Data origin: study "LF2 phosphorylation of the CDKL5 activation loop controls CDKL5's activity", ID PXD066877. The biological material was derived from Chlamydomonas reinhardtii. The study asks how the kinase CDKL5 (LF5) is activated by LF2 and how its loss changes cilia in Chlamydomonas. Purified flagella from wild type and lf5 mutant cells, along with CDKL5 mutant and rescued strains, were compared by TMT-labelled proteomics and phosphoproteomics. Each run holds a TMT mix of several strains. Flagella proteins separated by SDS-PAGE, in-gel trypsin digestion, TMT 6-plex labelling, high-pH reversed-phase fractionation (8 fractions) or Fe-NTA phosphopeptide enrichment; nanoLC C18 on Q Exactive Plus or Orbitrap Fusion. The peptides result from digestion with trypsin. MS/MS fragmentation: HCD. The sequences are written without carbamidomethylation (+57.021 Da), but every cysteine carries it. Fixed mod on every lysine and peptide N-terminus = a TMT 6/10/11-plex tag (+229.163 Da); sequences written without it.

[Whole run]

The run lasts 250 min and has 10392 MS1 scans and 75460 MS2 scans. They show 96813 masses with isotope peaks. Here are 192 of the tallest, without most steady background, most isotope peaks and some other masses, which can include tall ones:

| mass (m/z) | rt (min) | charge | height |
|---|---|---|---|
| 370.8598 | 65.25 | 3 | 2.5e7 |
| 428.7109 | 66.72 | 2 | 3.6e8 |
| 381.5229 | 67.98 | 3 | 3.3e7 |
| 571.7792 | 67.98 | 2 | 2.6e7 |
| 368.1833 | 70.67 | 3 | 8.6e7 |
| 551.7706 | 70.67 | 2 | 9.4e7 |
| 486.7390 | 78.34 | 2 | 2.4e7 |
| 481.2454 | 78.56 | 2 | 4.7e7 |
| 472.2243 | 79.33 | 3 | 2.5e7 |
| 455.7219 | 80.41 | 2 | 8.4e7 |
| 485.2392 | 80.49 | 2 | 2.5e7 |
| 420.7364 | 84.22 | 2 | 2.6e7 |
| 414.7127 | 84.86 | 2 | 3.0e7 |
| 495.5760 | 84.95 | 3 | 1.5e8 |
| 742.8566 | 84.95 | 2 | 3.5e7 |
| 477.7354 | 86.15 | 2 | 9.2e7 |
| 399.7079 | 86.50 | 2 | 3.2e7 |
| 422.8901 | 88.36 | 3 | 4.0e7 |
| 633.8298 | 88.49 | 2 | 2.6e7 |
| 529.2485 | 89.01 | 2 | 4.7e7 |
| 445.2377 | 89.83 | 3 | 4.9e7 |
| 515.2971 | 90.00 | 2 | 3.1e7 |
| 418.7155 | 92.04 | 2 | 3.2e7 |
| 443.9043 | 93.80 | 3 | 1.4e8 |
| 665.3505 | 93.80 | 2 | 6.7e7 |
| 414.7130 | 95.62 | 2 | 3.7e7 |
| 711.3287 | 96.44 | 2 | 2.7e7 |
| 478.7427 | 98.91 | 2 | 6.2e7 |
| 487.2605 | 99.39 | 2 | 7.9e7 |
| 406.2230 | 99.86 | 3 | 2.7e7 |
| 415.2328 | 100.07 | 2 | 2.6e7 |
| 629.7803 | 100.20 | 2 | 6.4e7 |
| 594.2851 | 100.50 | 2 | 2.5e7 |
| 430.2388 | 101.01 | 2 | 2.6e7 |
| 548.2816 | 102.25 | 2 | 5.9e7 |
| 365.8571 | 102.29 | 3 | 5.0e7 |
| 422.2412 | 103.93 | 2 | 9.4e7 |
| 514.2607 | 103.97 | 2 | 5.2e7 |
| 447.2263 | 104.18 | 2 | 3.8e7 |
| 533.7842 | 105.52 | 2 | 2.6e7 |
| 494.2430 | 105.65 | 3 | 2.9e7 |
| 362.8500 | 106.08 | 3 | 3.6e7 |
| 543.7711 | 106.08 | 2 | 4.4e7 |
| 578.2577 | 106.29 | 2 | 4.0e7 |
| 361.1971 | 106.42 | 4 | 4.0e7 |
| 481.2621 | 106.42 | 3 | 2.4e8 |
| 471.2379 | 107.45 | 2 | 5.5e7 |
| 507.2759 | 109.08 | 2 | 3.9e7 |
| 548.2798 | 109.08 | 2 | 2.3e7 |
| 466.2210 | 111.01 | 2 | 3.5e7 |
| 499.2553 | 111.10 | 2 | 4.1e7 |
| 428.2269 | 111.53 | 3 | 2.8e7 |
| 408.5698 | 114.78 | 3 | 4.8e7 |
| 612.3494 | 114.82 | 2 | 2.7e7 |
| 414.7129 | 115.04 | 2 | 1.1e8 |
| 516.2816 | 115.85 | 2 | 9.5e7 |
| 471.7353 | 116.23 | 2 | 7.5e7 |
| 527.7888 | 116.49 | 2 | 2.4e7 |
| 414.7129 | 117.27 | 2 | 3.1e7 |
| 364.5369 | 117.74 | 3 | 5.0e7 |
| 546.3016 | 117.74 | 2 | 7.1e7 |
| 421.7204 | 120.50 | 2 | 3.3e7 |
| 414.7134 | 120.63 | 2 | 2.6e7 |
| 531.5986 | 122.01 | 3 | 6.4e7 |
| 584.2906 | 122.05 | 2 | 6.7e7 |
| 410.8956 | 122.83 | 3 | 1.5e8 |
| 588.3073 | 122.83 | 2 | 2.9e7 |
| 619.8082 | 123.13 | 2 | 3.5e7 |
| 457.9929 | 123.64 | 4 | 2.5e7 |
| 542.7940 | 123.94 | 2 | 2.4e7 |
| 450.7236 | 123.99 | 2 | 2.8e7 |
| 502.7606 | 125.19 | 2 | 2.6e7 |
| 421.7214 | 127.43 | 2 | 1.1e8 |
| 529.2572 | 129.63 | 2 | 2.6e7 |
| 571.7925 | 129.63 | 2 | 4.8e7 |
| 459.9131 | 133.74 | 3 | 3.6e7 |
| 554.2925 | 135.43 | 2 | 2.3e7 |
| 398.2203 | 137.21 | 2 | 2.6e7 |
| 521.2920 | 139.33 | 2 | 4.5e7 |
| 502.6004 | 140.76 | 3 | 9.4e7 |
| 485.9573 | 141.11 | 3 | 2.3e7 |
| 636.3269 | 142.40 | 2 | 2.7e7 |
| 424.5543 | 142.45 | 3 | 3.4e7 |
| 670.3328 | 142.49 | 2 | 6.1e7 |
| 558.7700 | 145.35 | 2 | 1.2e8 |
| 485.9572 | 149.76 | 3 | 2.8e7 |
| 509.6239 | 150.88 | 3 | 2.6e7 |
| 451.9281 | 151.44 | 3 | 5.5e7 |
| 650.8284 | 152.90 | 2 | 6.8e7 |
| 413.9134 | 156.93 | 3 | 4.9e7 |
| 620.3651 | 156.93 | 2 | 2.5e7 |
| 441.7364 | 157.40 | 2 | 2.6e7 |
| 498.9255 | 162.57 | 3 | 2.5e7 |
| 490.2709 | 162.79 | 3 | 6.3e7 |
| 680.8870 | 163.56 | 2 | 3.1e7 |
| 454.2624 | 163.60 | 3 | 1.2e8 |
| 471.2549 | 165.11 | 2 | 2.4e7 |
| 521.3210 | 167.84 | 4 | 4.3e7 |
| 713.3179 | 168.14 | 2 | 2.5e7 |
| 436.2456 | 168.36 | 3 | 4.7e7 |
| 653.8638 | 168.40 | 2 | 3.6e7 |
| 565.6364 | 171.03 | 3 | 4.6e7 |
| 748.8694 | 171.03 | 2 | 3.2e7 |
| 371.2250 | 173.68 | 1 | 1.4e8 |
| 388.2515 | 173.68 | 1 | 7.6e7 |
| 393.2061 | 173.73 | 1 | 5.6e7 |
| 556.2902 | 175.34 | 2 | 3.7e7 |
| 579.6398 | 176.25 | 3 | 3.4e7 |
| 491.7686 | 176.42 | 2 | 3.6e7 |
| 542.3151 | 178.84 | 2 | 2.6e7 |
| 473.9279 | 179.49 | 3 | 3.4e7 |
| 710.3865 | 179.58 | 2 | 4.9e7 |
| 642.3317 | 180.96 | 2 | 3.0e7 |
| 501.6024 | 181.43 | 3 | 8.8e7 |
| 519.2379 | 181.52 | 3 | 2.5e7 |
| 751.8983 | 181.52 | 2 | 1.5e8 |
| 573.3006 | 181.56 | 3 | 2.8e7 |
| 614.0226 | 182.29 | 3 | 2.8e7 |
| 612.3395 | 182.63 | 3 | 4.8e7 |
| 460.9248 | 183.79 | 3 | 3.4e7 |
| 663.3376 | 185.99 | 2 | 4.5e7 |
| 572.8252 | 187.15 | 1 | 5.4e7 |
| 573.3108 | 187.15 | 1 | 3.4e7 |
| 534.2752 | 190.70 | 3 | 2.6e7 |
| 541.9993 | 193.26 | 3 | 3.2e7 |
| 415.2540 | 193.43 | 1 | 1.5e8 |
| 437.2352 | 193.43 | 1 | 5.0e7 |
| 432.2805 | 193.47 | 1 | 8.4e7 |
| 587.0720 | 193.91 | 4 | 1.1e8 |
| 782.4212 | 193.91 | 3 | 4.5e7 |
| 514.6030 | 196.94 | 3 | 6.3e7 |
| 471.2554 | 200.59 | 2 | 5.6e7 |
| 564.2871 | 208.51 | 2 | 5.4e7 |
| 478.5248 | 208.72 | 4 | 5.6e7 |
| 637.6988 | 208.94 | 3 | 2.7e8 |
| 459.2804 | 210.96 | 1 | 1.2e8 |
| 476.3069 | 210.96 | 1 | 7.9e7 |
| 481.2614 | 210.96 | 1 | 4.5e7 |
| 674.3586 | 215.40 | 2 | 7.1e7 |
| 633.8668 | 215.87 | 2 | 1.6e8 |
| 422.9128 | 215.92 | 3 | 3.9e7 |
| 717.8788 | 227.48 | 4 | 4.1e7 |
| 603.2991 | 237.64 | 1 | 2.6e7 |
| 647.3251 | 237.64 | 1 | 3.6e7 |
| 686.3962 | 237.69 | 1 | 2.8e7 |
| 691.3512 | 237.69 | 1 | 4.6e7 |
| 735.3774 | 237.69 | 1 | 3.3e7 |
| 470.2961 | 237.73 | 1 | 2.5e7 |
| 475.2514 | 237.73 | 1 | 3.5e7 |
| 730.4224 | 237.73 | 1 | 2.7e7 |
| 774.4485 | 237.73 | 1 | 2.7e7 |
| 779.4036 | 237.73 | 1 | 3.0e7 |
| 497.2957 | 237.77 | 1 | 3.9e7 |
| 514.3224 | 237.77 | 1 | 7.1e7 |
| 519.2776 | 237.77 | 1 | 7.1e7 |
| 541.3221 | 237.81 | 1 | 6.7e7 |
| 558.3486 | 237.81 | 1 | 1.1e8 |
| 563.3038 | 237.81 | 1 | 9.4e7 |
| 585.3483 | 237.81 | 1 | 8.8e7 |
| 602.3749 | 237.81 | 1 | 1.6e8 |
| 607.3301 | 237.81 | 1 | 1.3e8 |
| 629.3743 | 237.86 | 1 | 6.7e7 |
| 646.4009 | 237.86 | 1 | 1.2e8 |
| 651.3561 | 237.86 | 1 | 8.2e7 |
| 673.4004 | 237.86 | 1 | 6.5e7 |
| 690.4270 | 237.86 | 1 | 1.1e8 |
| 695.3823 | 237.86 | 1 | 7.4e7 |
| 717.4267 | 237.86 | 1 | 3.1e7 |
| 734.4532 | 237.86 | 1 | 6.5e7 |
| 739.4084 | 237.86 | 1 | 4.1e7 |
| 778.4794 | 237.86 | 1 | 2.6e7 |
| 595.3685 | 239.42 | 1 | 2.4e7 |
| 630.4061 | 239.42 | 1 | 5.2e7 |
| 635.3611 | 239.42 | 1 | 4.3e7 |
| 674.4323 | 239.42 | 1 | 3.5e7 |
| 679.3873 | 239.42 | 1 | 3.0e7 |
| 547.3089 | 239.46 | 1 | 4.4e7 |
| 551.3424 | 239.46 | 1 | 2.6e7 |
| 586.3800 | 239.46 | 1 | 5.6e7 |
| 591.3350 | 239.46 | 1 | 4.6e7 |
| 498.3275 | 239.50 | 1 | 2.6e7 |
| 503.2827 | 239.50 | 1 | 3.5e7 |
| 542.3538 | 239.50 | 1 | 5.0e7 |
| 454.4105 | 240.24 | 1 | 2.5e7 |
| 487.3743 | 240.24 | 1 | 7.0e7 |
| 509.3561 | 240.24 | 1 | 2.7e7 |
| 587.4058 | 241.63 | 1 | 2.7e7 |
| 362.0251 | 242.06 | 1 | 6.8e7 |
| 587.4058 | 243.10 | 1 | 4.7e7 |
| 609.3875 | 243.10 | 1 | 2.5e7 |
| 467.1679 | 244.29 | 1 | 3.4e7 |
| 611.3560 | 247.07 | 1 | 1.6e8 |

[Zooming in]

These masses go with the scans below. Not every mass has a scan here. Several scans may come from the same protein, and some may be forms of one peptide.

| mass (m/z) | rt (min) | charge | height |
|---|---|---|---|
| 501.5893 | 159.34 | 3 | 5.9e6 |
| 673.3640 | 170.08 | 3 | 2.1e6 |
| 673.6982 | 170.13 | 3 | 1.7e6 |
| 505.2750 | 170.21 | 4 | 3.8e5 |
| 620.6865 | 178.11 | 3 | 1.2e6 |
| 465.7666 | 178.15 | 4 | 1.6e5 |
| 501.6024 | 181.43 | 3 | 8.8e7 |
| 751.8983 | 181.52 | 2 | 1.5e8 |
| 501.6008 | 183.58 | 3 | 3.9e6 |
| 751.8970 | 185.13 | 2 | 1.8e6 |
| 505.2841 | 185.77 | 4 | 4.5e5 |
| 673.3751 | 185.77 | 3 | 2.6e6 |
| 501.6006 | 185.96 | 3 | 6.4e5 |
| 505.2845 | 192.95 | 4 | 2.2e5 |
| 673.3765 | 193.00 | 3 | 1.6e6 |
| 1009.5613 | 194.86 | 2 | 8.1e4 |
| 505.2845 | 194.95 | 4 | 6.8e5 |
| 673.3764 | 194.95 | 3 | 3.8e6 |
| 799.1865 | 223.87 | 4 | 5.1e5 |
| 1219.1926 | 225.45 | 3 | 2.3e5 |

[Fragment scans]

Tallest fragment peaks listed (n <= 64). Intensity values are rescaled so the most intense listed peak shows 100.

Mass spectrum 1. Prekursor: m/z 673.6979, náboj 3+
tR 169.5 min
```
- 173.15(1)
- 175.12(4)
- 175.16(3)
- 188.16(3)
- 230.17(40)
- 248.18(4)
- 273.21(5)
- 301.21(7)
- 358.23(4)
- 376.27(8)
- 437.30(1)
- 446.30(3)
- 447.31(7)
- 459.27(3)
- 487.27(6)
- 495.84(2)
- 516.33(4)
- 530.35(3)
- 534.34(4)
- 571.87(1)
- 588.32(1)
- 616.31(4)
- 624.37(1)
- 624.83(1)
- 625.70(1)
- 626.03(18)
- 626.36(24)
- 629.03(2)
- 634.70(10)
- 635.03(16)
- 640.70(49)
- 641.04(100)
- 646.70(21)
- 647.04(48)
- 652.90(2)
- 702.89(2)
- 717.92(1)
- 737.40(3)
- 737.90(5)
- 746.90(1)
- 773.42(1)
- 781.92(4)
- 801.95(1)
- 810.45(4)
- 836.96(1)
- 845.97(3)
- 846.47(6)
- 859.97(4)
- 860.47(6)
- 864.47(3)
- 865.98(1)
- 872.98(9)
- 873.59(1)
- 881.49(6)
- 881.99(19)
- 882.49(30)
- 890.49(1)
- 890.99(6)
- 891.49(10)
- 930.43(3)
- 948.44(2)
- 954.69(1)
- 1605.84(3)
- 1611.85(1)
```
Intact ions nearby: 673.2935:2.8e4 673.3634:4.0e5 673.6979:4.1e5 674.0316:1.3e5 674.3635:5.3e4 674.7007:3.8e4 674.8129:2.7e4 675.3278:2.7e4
Call: AGEEGSTSVKS[Phospho]AK as its M+1 isotope
Assignment confidence: 80%
Lower-ranked matches: AGEEGSTS[Phospho]VKSAK as its M+1 isotope (confidence 15%)
The peaks do not settle the modification site.
From: Uncharacterized protein (CHLRE_10g450450v5, A0A2K3DB52)
Explained peaks, assuming the first: cleaved tag at 230.17, a1 at 273.21, b1 at 301.21, b2 at 358.23, y1 at 376.27, y4-H3PO4(2+) at 437.30, y2 at 447.31, a3 at 459.27, b3 at 487.27, y3-H3PO4 at 516.33, y6-H3PO4(2+) at 530.35, b4 at 616.31, p-H3PO4(3+) at 640.70, p-H3PO4(3+) iso1 at 641.04, y9-H3PO4(2+) at 652.90, b10(2+) at 702.89, b11-H3PO4(2+) at 737.40, b11-H3PO4(2+) iso1 at 737.90, y12-H3PO4(2+) at 810.45, y4-H3PO4 at 873.59, b8-H2O at 930.43, b8 at 948.44

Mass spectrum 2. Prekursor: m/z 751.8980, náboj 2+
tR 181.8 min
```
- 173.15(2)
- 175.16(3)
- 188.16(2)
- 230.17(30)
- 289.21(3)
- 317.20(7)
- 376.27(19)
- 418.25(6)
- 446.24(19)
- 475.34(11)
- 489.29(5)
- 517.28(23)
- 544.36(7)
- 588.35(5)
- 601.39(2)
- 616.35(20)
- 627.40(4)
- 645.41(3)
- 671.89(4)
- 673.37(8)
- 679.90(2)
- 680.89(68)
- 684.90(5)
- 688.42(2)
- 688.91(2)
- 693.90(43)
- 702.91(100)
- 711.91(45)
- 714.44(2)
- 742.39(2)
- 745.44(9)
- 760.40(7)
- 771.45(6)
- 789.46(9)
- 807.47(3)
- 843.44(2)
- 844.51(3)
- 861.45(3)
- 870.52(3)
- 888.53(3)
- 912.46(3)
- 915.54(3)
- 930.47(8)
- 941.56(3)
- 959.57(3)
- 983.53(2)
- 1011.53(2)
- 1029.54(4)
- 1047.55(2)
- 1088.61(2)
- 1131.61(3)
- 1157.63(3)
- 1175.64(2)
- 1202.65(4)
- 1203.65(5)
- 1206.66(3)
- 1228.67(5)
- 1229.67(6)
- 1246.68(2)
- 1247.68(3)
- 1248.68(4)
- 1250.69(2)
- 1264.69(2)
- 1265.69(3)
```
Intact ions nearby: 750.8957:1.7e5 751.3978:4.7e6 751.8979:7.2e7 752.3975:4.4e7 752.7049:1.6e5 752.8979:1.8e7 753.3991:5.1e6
Call: SEAVGSTS[Phospho]VK
Assignment confidence: 98%
From: Uncharacterized protein (CHLRE_10g450450v5, A0A2K3DB52)
Explained peaks: cleaved tag at 230.17, a1 at 289.21, b1 at 317.20, y1 at 376.27, a2 at 418.25, b2 at 446.24, y2 at 475.34, a3 at 489.29, b3 at 517.28, y3-H3PO4 at 544.36, a4 at 588.35, b4 at 616.35, y4-H3PO4 at 645.41, b5 at 673.37, p-H3PO4(2+) at 702.91, b6-H2O at 742.39, b6 at 760.40, y6-H3PO4 at 789.46, b7-H2O at 843.44, b7 at 861.45, y7-H3PO4 at 888.53, b8-H3PO4 at 930.47, y8-H3PO4 at 959.57, b9-H3PO4 at 1029.54, y9-H3PO4 at 1088.61

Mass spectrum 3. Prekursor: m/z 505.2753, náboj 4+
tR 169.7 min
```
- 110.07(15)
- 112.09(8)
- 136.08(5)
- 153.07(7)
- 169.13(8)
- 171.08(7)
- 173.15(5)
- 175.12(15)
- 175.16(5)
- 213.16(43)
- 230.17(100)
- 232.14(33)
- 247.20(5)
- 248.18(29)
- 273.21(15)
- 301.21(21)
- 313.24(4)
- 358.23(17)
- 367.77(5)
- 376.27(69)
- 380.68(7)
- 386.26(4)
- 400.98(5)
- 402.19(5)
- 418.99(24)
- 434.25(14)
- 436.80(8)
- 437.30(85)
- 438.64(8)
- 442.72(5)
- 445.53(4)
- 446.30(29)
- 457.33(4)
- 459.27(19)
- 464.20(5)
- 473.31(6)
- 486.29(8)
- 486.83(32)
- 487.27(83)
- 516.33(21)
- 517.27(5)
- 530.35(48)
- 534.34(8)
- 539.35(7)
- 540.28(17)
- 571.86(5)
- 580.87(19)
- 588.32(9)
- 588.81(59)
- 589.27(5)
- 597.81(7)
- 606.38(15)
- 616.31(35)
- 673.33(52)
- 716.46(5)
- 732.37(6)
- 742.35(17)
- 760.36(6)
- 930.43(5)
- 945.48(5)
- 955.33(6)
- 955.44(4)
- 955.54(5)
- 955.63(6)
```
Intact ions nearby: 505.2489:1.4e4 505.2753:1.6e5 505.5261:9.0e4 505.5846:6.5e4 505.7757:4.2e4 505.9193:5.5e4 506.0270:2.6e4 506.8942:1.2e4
Call: AGEEGSTSVKS[Phospho]AK
Assignment confidence: 90%
Lower-ranked matches: AGEEGSTS[Phospho]VKSAK (confidence 5%)
The peaks do not settle the modification site.
From: Uncharacterized protein (CHLRE_10g450450v5, A0A2K3DB52)
Explained peaks, assuming the first: cleaved tag at 230.17, a1 at 273.21, b1 at 301.21, b2 at 358.23, y1 at 376.27, y4-H3PO4(2+) at 437.30, int(VK) at 457.33, a3 at 459.27, y4(2+) at 486.29, y5-H3PO4(2+) at 486.83, b3 at 487.27, y3-H3PO4 at 516.33, y6-H3PO4(2+) at 530.35, y7-H3PO4(2+) at 580.87, a4 at 588.32, b4 at 616.31, b5 at 673.33, a6 at 732.37, b6-H2O at 742.35, b6 at 760.36, b8-H2O at 930.43

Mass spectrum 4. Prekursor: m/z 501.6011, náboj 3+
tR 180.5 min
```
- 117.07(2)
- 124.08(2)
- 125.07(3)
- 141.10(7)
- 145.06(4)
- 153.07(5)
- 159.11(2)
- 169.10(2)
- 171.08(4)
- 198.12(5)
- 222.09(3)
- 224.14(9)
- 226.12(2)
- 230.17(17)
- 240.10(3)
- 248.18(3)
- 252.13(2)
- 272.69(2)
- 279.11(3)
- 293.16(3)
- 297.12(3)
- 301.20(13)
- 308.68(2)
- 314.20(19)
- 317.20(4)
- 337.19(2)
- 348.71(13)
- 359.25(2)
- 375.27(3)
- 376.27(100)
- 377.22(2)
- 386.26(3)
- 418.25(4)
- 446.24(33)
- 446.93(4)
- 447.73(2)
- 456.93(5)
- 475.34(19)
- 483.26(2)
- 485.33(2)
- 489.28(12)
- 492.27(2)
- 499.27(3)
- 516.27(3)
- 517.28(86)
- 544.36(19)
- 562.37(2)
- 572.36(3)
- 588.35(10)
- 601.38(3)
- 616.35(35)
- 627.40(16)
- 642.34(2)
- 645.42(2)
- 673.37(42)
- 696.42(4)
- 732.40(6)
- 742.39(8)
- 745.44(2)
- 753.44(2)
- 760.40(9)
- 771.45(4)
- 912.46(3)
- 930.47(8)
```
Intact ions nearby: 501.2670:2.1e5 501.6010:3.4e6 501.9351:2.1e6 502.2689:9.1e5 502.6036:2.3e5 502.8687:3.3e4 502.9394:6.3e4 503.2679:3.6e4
Same neutral mass as scan 2, at another charge. Recurring here: that scan's b1, b2, b3, b4, b5, b6, y1 and y2.
Call: SEAVGSTS[Phospho]VK
Assignment confidence: 98%
From: Uncharacterized protein (CHLRE_10g450450v5, A0A2K3DB52)
Explained peaks: int(GS-CO) at 117.07, int(GS) at 145.06, cleaved tag at 230.17, y3-H3PO4(2+) at 272.69, b1 at 317.20, y1-NH3 at 359.25, y1 at 376.27, a2 at 418.25, b2 at 446.24, y2 at 475.34, a3 at 489.28, b3-H2O at 499.27, b3 at 517.28, y3-H3PO4 at 544.36, a4 at 588.35, b4 at 616.35, y3 at 642.34, y4-H3PO4 at 645.42, b5 at 673.37, a6 at 732.40, b6-H2O at 742.39, b6 at 760.40, b8-H3PO4 at 930.47

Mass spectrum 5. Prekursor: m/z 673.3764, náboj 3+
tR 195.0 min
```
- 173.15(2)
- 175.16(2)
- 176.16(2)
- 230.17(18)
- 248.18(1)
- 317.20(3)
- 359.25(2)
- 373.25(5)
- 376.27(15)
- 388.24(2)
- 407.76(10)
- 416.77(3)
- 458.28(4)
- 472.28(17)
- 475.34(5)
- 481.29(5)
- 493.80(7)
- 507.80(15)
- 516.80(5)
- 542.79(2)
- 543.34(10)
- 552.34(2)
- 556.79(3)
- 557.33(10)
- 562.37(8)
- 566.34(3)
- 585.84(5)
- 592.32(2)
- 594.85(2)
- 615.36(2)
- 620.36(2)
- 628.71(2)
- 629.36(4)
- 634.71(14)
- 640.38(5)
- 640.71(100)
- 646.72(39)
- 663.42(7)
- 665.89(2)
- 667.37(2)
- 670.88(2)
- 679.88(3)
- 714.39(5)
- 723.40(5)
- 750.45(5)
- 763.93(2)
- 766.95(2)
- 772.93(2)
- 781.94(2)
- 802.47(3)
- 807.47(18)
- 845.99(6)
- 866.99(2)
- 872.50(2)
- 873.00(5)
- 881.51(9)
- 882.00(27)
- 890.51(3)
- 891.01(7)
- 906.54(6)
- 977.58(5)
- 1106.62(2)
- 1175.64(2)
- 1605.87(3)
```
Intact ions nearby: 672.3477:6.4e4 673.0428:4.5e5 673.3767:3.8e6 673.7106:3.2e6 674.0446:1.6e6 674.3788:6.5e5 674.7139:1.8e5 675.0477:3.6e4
Compared with scan 4, this peptide measures about 515.33 Da heavier. Shared peaks include that scan's b1, y1 and y2.
Call: SAKS[Phospho]EAVGSTSVK
Assignment confidence: 99%
From: Uncharacterized protein (CHLRE_10g450450v5, A0A2K3DB52)
Explained peaks: cleaved tag at 230.17, b1 at 317.20, b3(2+) at 373.25, y1 at 376.27, b2 at 388.24, b4-H3PO4(2+) at 407.76, b5-H3PO4(2+) at 472.28, y2 at 475.34, b6-H3PO4(2+) at 507.80, b6(2+) at 556.79, b7-H3PO4(2+) at 557.33, y3 at 562.37, b8-H3PO4(2+) at 585.84, b9-H3PO4(2+) at 629.36, p-H3PO4(3+) at 640.71, y4 at 663.42, p-H2O(3+) at 667.37, b10-H3PO4(2+) at 679.88, b11-H3PO4(2+) at 723.40, y5 at 750.45, y11-H3PO4(2+) at 766.95, b12-H3PO4(2+) at 772.93, y12-H3PO4(2+) at 802.47, y6 at 807.47, y7 at 906.54, y8 at 977.58, y9 at 1106.62, y10-H3PO4 at 1175.64

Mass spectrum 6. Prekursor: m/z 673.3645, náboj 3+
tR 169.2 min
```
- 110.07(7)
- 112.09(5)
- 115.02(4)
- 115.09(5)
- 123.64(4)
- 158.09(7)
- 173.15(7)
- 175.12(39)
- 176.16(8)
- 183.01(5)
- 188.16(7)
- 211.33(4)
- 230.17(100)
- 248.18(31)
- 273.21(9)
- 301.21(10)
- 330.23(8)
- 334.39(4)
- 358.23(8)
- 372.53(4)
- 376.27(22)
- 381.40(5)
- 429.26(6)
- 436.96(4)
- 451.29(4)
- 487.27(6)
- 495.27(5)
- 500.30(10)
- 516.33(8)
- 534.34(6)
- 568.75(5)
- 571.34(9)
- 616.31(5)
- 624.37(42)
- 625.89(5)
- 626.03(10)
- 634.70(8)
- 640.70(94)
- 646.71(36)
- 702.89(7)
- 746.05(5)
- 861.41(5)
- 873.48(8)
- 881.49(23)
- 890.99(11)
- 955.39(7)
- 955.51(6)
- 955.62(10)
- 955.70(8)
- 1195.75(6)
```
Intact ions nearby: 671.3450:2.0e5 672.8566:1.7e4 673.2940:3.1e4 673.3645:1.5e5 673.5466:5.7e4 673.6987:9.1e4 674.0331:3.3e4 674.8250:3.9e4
Call: AGEEGSTS[Phospho]VKSAK
Assignment confidence: 45%
Lower-ranked matches: AGEEGSTSVKS[Phospho]AK (confidence 30%); AGEEGS[Phospho]TSVKSAK (confidence 10%); AGEEGST[Phospho]SVKSAK (confidence 5%)
The peaks do not settle the modification site.
From: Uncharacterized protein (CHLRE_10g450450v5, A0A2K3DB52)
Explained peaks, assuming the first: cleaved tag at 230.17, a1 at 273.21, b1 at 301.21, a2 at 330.23, b2 at 358.23, y1 at 376.27, b3 at 487.27, y3-H2O at 516.33, y3 at 534.34, b4 at 616.31, p-H3PO4(3+) at 640.70, b7 at 861.41

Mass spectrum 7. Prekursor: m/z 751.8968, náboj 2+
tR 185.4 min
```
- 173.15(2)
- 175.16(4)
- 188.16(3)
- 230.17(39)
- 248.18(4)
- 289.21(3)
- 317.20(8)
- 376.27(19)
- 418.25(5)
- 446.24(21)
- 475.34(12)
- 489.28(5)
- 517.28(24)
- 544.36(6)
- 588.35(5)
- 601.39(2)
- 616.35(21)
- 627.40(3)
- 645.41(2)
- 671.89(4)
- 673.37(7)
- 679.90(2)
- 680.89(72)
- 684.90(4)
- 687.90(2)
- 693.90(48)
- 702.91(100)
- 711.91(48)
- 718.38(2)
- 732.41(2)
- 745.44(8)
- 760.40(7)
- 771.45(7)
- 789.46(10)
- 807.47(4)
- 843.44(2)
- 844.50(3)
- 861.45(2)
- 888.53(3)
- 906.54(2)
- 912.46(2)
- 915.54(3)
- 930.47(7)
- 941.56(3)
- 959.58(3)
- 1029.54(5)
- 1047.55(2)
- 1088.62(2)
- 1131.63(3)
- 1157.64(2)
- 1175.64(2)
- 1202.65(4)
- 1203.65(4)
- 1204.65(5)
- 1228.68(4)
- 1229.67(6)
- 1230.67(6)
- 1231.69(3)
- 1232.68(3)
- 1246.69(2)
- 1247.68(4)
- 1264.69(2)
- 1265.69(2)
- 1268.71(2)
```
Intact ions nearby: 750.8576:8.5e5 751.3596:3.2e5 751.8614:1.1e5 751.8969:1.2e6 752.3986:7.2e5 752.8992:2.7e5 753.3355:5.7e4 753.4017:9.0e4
Same precursor as scan 2, but 4 min later. The peaks in common include scan 2's b2, b3, b4, b5, b6, b7, y1 and y2.
Call: SEAVGSTS[Phospho]VK
Assignment confidence: 98%
From: Uncharacterized protein (CHLRE_10g450450v5, A0A2K3DB52)
Explained peaks: cleaved tag at 230.17, a1 at 289.21, b1 at 317.20, y1 at 376.27, a2 at 418.25, b2 at 446.24, y2 at 475.34, a3 at 489.28, b3 at 517.28, y3-H3PO4 at 544.36, a4 at 588.35, b4 at 616.35, y4-H3PO4 at 645.41, b5 at 673.37, p-H3PO4(2+) at 702.91, a6 at 732.41, b6 at 760.40, y6-H3PO4 at 789.46, b7-H2O at 843.44, b7 at 861.45, y7-H3PO4 at 888.53, b8-H3PO4 at 930.47, y8-H3PO4 at 959.58, b9-H3PO4 at 1029.54, y9-H3PO4 at 1088.62

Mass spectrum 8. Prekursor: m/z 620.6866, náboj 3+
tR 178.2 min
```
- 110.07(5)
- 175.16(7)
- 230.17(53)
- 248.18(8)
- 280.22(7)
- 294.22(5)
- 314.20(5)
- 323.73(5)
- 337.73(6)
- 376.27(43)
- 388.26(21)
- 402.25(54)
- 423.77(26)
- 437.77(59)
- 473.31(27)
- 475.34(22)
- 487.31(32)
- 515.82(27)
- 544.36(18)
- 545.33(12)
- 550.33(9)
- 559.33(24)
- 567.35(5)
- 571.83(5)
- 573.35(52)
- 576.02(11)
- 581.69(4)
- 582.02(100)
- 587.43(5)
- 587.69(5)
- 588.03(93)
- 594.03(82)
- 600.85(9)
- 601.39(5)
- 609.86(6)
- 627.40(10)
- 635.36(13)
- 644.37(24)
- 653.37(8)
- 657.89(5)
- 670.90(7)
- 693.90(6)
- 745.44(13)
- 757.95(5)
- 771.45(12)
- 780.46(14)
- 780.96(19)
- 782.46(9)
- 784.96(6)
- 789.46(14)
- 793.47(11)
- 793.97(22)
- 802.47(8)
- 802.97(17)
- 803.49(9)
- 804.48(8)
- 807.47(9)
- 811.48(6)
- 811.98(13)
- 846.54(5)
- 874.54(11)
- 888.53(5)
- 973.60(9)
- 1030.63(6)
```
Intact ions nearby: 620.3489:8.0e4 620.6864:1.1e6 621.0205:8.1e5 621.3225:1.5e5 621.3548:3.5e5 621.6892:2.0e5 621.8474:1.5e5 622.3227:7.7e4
Against scan 5, the neutral mass is about 158.07 Da lighter. Recurring here: that scan's y1 and y2. Moved by the same mass, divided by the ion's charge: that scan's b3(2+) to 294.22 (b1(2+) here).
Call: KSEAVGSTS[Phospho]VK
Assignment confidence: 90%
Lower-ranked matches: KSEAVGST[Phospho]SVK (confidence 5%)
The peaks do not settle the modification site.
From: Uncharacterized protein (CHLRE_10g450450v5, A0A2K3DB52)
Explained peaks, assuming the first: cleaved tag at 230.17, b1(2+) at 294.22, b2(2+) at 337.73, y1 at 376.27, b3(2+) at 402.25, b4(2+) at 437.77, y2 at 475.34, b5(2+) at 487.31, b6(2+) at 515.82, y3-H3PO4 at 544.36, b7-H2O(2+) at 550.33, b7(2+) at 559.33, b1 at 587.43, p-H3PO4(3+) at 588.03, b8-H2O(2+) at 600.85, b8(2+) at 609.86, b9-H3PO4(2+) at 644.37, b10-H3PO4(2+) at 693.90, y6-H3PO4 at 789.46, a4 at 846.54, b4 at 874.54, y7-H3PO4 at 888.53, b5 at 973.60, b6 at 1030.63

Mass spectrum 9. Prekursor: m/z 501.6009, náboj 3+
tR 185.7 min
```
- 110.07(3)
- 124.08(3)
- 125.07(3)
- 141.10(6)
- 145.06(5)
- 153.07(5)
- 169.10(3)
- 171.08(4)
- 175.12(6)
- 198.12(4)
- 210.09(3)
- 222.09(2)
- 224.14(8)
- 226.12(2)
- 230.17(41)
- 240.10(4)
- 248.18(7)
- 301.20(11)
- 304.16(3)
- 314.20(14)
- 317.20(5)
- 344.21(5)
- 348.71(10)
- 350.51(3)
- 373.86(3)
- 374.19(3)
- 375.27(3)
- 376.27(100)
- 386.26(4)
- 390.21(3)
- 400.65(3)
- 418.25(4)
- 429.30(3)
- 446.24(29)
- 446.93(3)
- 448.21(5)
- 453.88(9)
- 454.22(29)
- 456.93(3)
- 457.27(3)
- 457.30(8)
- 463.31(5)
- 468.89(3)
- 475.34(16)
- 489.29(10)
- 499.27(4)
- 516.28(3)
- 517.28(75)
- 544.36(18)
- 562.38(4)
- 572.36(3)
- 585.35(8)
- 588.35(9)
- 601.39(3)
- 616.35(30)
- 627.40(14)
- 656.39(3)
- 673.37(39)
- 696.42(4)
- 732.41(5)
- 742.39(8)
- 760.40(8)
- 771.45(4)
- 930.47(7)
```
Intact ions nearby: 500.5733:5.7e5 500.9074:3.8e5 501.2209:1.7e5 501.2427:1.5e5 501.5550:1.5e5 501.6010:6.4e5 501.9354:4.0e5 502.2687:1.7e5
Same neutral mass as scan 2, in a different charge state, but 4 min later. The peaks in common include that scan's b1, b2, b3, b4, b5, b6, y1 and y2.
Call: SEAVGSTS[Phospho]VK
Assignment confidence: 60%
Lower-ranked matches: SEAVGST[Phospho]SVK (confidence 35%)
The peaks do not settle the modification site.
From: Uncharacterized protein (CHLRE_10g450450v5, A0A2K3DB52)
Explained peaks, assuming the first: int(GS) at 145.06, cleaved tag at 230.17, b1 at 317.20, y1 at 376.27, a2 at 418.25, b2 at 446.24, y2 at 475.34, a3 at 489.29, b3-H2O at 499.27, b3 at 517.28, y3-H3PO4 at 544.36, a4 at 588.35, b4 at 616.35, b5 at 673.37, a6 at 732.41, b6-H2O at 742.39, b6 at 760.40, b8-H3PO4 at 930.47

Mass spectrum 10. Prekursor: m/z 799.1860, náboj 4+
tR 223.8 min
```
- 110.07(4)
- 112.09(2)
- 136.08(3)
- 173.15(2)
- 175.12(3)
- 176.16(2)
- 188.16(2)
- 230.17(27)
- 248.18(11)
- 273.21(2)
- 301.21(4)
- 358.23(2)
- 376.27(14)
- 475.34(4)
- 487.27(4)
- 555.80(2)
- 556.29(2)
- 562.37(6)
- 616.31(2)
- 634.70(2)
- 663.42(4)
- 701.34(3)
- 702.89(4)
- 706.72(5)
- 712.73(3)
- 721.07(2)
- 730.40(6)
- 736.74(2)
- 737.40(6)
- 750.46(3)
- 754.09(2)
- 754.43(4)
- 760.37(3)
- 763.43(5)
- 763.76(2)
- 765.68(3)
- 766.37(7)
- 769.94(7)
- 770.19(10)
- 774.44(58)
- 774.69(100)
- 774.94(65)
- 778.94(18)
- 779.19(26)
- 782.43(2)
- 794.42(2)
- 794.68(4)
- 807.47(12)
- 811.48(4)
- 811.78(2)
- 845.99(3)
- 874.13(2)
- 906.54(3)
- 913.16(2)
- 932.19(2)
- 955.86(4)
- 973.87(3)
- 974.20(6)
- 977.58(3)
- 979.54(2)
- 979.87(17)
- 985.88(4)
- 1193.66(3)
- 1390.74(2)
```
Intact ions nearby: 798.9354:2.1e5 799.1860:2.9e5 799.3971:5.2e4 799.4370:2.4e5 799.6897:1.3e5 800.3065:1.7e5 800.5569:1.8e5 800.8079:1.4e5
Call: AGEEGSTSVKS[Phospho]AKSEAVGSTSVK as its M+1 isotope
Assignment confidence: 95%
From: Uncharacterized protein (CHLRE_10g450450v5, A0A2K3DB52)
Explained peaks: cleaved tag at 230.17, a1 at 273.21, b1 at 301.21, b2 at 358.23, y1 at 376.27, y2 at 475.34, b3 at 487.27, y3 at 562.37, b4 at 616.31, y4 at 663.42, b10(2+) at 702.89, b11-H3PO4(2+) at 737.40, y5 at 750.46, b6 at 760.37, p-H3PO4(4+) at 774.44, p-H3PO4(4+) iso1 at 774.69, p-H3PO4(4+) iso2 at 774.94, p-H2O(4+) at 794.42, p-NH3(4+) at 794.68, y6 at 807.47, y12(2+) at 811.48, y13-H3PO4(2+) at 845.99, y7 at 906.54, y8 at 977.58, y10 at 1193.66

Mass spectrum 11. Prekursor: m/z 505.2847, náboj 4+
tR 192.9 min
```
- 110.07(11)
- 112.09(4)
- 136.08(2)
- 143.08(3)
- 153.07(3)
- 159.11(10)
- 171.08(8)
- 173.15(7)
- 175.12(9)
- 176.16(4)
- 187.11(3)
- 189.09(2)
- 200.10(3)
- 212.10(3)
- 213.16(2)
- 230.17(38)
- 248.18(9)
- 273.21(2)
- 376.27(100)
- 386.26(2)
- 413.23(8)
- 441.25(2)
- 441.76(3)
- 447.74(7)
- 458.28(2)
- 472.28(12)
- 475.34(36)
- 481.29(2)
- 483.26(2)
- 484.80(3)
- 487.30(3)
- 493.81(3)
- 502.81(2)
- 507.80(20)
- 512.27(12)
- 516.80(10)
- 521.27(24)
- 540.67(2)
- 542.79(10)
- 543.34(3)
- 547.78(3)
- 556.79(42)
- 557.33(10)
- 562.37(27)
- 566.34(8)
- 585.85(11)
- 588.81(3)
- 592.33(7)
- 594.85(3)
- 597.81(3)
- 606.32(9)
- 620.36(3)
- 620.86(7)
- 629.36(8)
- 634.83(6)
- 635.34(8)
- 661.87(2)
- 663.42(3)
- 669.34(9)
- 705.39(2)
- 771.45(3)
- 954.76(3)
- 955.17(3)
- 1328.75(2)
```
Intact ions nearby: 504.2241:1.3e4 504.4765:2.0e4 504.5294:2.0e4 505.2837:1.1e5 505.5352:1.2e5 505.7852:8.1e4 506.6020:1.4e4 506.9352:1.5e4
Same neutral mass as scan 5, in a different charge state, but 2 min earlier. A modification may sit on another residue here, which would move the fragments between the two sites. Shared peaks include that scan's b6(2+), y1, y2, y3 and y4.
Call: S[Phospho]AKSEAVGSTSVK
Assignment confidence: 95%
Lower-ranked matches: SAKS[Phospho]EAVGSTSVK (confidence 5%)
The peaks do not settle the modification site.
From: Uncharacterized protein (CHLRE_10g450450v5, A0A2K3DB52)
Explained peaks, assuming the first: int(SV-CO) at 159.11, int(ST-H2O) at 171.08, int(SV) at 187.11, int(ST) at 189.09, cleaved tag at 230.17, y1 at 376.27, b3(2+) at 413.23, b4-H2O(2+) at 447.74, b5-H3PO4(2+) at 472.28, y2 at 475.34, b6-H3PO4(2+) at 507.80, b5-H2O(2+) at 512.27, b5(2+) at 521.27, b6-H2O(2+) at 547.78, b6(2+) at 556.79, b7-H3PO4(2+) at 557.33, y3 at 562.37, b8-H3PO4(2+) at 585.85, b7-NH3(2+) at 597.81, b7(2+) at 606.32, b9-H3PO4(2+) at 629.36, b8(2+) at 634.83, b8(2+) iso1 at 635.34, y4 at 663.42, b9-H2O(2+) at 669.34

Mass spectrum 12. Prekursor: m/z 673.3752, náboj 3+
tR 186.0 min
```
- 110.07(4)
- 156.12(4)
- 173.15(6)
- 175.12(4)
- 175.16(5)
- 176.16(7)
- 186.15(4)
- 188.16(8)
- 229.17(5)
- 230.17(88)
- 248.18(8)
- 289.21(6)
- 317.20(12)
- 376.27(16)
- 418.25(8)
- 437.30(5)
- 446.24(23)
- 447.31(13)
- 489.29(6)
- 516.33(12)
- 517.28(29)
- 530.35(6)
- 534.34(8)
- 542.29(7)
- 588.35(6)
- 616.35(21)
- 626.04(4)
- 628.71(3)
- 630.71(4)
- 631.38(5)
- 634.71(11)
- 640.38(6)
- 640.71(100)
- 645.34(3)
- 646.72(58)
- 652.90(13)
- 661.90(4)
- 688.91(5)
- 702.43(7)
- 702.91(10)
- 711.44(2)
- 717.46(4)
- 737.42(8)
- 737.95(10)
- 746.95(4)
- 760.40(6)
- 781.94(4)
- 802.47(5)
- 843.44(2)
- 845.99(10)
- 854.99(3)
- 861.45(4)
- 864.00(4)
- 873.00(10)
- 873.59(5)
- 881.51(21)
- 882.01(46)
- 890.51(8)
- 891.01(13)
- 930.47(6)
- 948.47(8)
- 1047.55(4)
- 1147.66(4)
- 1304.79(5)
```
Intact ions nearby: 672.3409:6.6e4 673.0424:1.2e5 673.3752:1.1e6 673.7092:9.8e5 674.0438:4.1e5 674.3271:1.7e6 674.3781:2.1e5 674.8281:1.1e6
Relative to scan 4, the neutral mass is about 515.32 Da heavier. Shared peaks include scan 4's b1, b2, b3, b4, b6 and y1.
Call: SEAVGSTSVKS[Phospho]AK
Assignment confidence: 99%
From: Uncharacterized protein (CHLRE_10g450450v5, A0A2K3DB52)
Explained peaks: cleaved tag at 230.17, a1 at 289.21, b1 at 317.20, y1 at 376.27, a2 at 418.25, y4-H3PO4(2+) at 437.30, b2 at 446.24, y2 at 447.31, a3 at 489.29, y3-H3PO4 at 516.33, b3 at 517.28, y6-H3PO4(2+) at 530.35, a4 at 588.35, b4 at 616.35, p-H3PO4(3+) at 640.71, y9-H3PO4(2+) at 652.90, y10-H3PO4(2+) at 702.43, b10(2+) at 702.91, b11-H3PO4(2+) at 737.42, y11-H3PO4(2+) at 737.95, b6 at 760.40, y12-H3PO4(2+) at 802.47, b7-H2O at 843.44, b7 at 861.45, y4-H3PO4 at 873.59, b8-H2O at 930.47, b8 at 948.47, b9 at 1047.55, y9-H3PO4 at 1304.79

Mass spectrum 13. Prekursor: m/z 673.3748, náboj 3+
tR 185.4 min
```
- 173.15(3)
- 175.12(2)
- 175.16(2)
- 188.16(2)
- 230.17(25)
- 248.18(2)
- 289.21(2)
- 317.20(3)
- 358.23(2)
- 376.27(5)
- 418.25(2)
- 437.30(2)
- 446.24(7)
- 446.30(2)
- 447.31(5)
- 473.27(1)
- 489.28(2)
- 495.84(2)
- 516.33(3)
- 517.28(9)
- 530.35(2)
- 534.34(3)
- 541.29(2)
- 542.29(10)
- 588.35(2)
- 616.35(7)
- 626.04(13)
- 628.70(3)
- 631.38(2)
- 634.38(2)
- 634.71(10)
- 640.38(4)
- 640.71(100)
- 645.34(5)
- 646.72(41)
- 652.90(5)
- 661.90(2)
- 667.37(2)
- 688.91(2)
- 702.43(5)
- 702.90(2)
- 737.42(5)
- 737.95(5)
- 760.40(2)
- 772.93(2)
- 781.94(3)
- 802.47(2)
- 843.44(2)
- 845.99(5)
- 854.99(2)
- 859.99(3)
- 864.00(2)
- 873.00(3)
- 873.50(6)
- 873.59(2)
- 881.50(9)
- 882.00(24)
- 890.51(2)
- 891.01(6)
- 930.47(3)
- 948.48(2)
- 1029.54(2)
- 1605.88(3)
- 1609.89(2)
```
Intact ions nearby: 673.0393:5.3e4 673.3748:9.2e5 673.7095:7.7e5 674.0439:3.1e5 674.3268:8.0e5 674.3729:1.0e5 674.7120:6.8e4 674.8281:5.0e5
The same precursor as scan 12. The peaks in common include that scan's b2, b3, b4, b6, b8, b10(2+), y1 and y2.
Call: SEAVGSTSVKS[Phospho]AK
Assignment confidence: 65%
Lower-ranked matches: SEAVGSTS[Phospho]VKSAK (confidence 30%)
The peaks do not settle the modification site.
From: Uncharacterized protein (CHLRE_10g450450v5, A0A2K3DB52)
Explained peaks, assuming the first: cleaved tag at 230.17, a1 at 289.21, b1 at 317.20, y1 at 376.27, a2 at 418.25, y4-H3PO4(2+) at 437.30, b2 at 446.24, y2 at 447.31, a3 at 489.28, y3-H3PO4 at 516.33, b3 at 517.28, y6-H3PO4(2+) at 530.35, a4 at 588.35, b4 at 616.35, p-H3PO4(3+) at 640.71, y9-H3PO4(2+) at 652.90, p-H2O(3+) at 667.37, y10-H3PO4(2+) at 702.43, b10(2+) at 702.90, b11-H3PO4(2+) at 737.42, y11-H3PO4(2+) at 737.95, b6 at 760.40, b12-H3PO4(2+) at 772.93, y12-H3PO4(2+) at 802.47, b7-H2O at 843.44, y4-H3PO4 at 873.59, b8-H2O at 930.47, b8 at 948.48, b9-H2O at 1029.54

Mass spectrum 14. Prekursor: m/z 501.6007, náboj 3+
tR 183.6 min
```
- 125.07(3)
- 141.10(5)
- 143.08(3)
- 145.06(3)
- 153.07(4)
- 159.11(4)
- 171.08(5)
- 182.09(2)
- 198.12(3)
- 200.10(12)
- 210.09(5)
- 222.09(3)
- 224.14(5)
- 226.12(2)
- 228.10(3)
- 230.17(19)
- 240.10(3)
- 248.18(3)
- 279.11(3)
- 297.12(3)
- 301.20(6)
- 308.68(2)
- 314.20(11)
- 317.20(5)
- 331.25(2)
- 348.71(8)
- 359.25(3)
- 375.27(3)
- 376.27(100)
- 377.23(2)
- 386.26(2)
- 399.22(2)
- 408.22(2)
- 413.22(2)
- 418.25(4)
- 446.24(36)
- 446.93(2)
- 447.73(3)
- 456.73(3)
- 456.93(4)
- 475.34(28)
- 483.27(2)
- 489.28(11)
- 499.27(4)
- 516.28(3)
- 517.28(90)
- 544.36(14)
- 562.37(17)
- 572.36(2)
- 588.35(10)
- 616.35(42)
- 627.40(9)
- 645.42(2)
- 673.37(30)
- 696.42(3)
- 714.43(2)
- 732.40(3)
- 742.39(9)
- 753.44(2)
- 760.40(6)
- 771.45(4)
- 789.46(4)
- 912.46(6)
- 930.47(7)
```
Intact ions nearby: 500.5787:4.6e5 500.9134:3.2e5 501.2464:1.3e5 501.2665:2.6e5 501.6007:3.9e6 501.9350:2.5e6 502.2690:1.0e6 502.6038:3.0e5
Same neutral mass as scan 2, at another charge, but 2 min later. A modification may sit on another residue here, which would move the fragments between the two sites. Shared peaks include scan 2's b1, b2, b3, b4, b5, b6, y1 and y2.
Call: SEAVGST[Phospho]SVK
Assignment confidence: 60%
Lower-ranked matches: SEAVGSTS[Phospho]VK (confidence 25%); SEAVGS[Phospho]TSVK (confidence 10%)
The peaks do not settle the modification site.
From: Uncharacterized protein (CHLRE_10g450450v5, A0A2K3DB52)
Explained peaks, assuming the first: int(GS) at 145.06, cleaved tag at 230.17, b1 at 317.20, y1-NH3 at 359.25, y1 at 376.27, a2 at 418.25, b2 at 446.24, y2 at 475.34, a3 at 489.28, b3-H2O at 499.27, b3 at 517.28, y3-H2O at 544.36, y3 at 562.37, a4 at 588.35, b4 at 616.35, b5 at 673.37, b6-H2O at 742.39, b6 at 760.40, y6-H3PO4 at 789.46, b8-H3PO4 at 930.47

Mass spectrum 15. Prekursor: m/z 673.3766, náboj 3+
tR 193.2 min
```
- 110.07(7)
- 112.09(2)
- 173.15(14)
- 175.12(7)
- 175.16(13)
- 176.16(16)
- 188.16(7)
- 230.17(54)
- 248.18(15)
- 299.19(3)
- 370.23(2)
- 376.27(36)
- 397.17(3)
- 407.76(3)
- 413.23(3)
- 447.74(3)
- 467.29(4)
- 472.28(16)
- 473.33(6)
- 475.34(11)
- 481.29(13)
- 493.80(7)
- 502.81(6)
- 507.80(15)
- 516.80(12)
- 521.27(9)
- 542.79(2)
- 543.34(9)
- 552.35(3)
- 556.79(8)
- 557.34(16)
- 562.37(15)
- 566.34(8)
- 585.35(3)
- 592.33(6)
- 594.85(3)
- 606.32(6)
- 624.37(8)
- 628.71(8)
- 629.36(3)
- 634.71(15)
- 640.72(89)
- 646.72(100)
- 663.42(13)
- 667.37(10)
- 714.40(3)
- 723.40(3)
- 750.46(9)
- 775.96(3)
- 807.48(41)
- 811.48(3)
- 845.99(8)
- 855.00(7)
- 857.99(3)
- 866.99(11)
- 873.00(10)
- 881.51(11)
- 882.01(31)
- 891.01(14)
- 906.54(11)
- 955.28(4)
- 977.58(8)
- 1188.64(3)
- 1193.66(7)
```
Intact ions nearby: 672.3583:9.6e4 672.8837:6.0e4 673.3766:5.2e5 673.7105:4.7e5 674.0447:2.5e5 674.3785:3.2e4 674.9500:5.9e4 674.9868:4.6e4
The same precursor as scan 5, but 2 min earlier. A modification may sit on another residue here, which would move the fragments between the two sites. Shared peaks include scan 5's y1, y2, y3, y4, y5, y6, y7 and y8.
Call: S[Phospho]AKSEAVGSTSVK
Assignment confidence: 99%
From: Uncharacterized protein (CHLRE_10g450450v5, A0A2K3DB52)
Explained peaks: cleaved tag at 230.17, b2-H3PO4 at 370.23, y1 at 376.27, b1 at 397.17, b4-H3PO4(2+) at 407.76, b3(2+) at 413.23, b4-H2O(2+) at 447.74, b5-H3PO4(2+) at 472.28, y2 at 475.34, b6-H3PO4(2+) at 507.80, b5(2+) at 521.27, b6(2+) at 556.79, b7-H3PO4(2+) at 557.34, y3 at 562.37, b7(2+) at 606.32, b9-H3PO4(2+) at 629.36, p-H3PO4(3+) at 640.72, y4 at 663.42, p-H2O(3+) at 667.37, b11-H3PO4(2+) at 723.40, y5 at 750.46, y11(2+) at 775.96, y6 at 807.48, y12(2+) at 811.48, y7 at 906.54, y8 at 977.58, y10 at 1193.66

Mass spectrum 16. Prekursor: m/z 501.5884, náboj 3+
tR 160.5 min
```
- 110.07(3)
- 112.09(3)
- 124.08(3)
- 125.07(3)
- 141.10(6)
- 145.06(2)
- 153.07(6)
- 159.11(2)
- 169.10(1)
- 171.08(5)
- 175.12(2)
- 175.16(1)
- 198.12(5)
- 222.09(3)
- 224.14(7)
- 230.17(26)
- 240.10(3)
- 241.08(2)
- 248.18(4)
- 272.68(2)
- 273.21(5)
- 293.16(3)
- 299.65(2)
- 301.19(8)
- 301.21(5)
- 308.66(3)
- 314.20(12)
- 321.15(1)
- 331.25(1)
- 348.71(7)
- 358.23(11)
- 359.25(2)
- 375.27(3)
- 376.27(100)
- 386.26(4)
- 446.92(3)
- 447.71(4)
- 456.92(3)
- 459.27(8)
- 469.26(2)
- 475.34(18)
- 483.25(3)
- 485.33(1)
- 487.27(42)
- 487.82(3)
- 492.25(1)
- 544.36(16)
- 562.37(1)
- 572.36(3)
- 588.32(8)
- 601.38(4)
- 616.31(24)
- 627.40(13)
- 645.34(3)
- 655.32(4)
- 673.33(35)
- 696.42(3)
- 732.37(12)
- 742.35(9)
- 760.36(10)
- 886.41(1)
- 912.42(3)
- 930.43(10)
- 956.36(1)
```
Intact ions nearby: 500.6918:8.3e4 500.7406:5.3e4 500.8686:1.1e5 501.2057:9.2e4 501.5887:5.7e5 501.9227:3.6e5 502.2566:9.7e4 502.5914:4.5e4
Relative to scan 3, the neutral mass is about 515.33 Da lighter. The peaks in common include that scan's b1, b2, b3, b4, b5, b6 and y1.
Call: AGEEGSTS[Phospho]VK
Assignment confidence: 85%
Lower-ranked matches: AGEEGST[Phospho]SVK (confidence 10%)
The peaks do not settle the modification site.
From: Uncharacterized protein (CHLRE_10g450450v5, A0A2K3DB52)
Explained peaks, assuming the first: int(GS) at 145.06, cleaved tag at 230.17, y3-H3PO4(2+) at 272.68, a1 at 273.21, b1 at 301.21, b2 at 358.23, y1-NH3 at 359.25, y1 at 376.27, a3 at 459.27, b3-H2O at 469.26, y2 at 475.34, b3 at 487.27, y3-H3PO4 at 544.36, a4 at 588.32, b4 at 616.31, a5 at 645.34, b5-H2O at 655.32, b5 at 673.33, a6 at 732.37, b6-H2O at 742.35, b6 at 760.36, b8-H3PO4 at 930.43

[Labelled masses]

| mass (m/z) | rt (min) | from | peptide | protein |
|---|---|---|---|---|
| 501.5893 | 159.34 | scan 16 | AGEEGSTS[Phospho]VK (site uncertain) | Uncharacterized protein (A0A2K3DB52) |
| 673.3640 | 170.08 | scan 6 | AGEEGSTS[Phospho]VKSAK (site uncertain) | Uncharacterized protein (A0A2K3DB52) |
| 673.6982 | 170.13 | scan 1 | AGEEGSTSVKS[Phospho]AK as its M+1 isotope (site uncertain) | Uncharacterized protein (A0A2K3DB52) |
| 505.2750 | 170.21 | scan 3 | AGEEGSTSVKS[Phospho]AK (site uncertain) | Uncharacterized protein (A0A2K3DB52) |
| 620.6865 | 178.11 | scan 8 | KSEAVGSTS[Phospho]VK (site uncertain) | Uncharacterized protein (A0A2K3DB52) |
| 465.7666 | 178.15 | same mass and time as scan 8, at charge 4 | KSEAVGSTS[Phospho]VK (site uncertain) | Uncharacterized protein (A0A2K3DB52) |
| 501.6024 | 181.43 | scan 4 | SEAVGSTS[Phospho]VK | Uncharacterized protein (A0A2K3DB52) |
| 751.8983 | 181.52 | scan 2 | SEAVGSTS[Phospho]VK | Uncharacterized protein (A0A2K3DB52) |
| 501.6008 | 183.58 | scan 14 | SEAVGST[Phospho]SVK (site uncertain) | Uncharacterized protein (A0A2K3DB52) |
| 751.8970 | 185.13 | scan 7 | SEAVGSTS[Phospho]VK | Uncharacterized protein (A0A2K3DB52) |
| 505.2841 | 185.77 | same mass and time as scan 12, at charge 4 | SEAVGSTSVKS[Phospho]AK | Uncharacterized protein (A0A2K3DB52) |
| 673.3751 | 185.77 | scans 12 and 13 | SEAVGSTSVKS[Phospho]AK | Uncharacterized protein (A0A2K3DB52) |
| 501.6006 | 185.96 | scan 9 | SEAVGSTS[Phospho]VK (site uncertain) | Uncharacterized protein (A0A2K3DB52) |
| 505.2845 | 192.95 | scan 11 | S[Phospho]AKSEAVGSTSVK (site uncertain) | Uncharacterized protein (A0A2K3DB52) |
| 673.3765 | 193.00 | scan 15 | S[Phospho]AKSEAVGSTSVK | Uncharacterized protein (A0A2K3DB52) |
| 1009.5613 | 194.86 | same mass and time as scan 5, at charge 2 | SAKS[Phospho]EAVGSTSVK | Uncharacterized protein (A0A2K3DB52) |
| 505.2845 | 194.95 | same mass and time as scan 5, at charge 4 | SAKS[Phospho]EAVGSTSVK | Uncharacterized protein (A0A2K3DB52) |
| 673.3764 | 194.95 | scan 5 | SAKS[Phospho]EAVGSTSVK | Uncharacterized protein (A0A2K3DB52) |
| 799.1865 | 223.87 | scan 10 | AGEEGSTSVKS[Phospho]AKSEAVGSTSVK as its M+1 isotope | Uncharacterized protein (A0A2K3DB52) |
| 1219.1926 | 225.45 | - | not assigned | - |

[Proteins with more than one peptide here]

- Scans 1, 2, 3, 4, 5, 6, 7, 8, 9, 10, 11, 12, 13, 14, 15 and 16: 7 peptides of Uncharacterized protein (CHLRE_10g450450v5, A0A2K3DB52). These scans cover residues 200-225 of its 524 residues.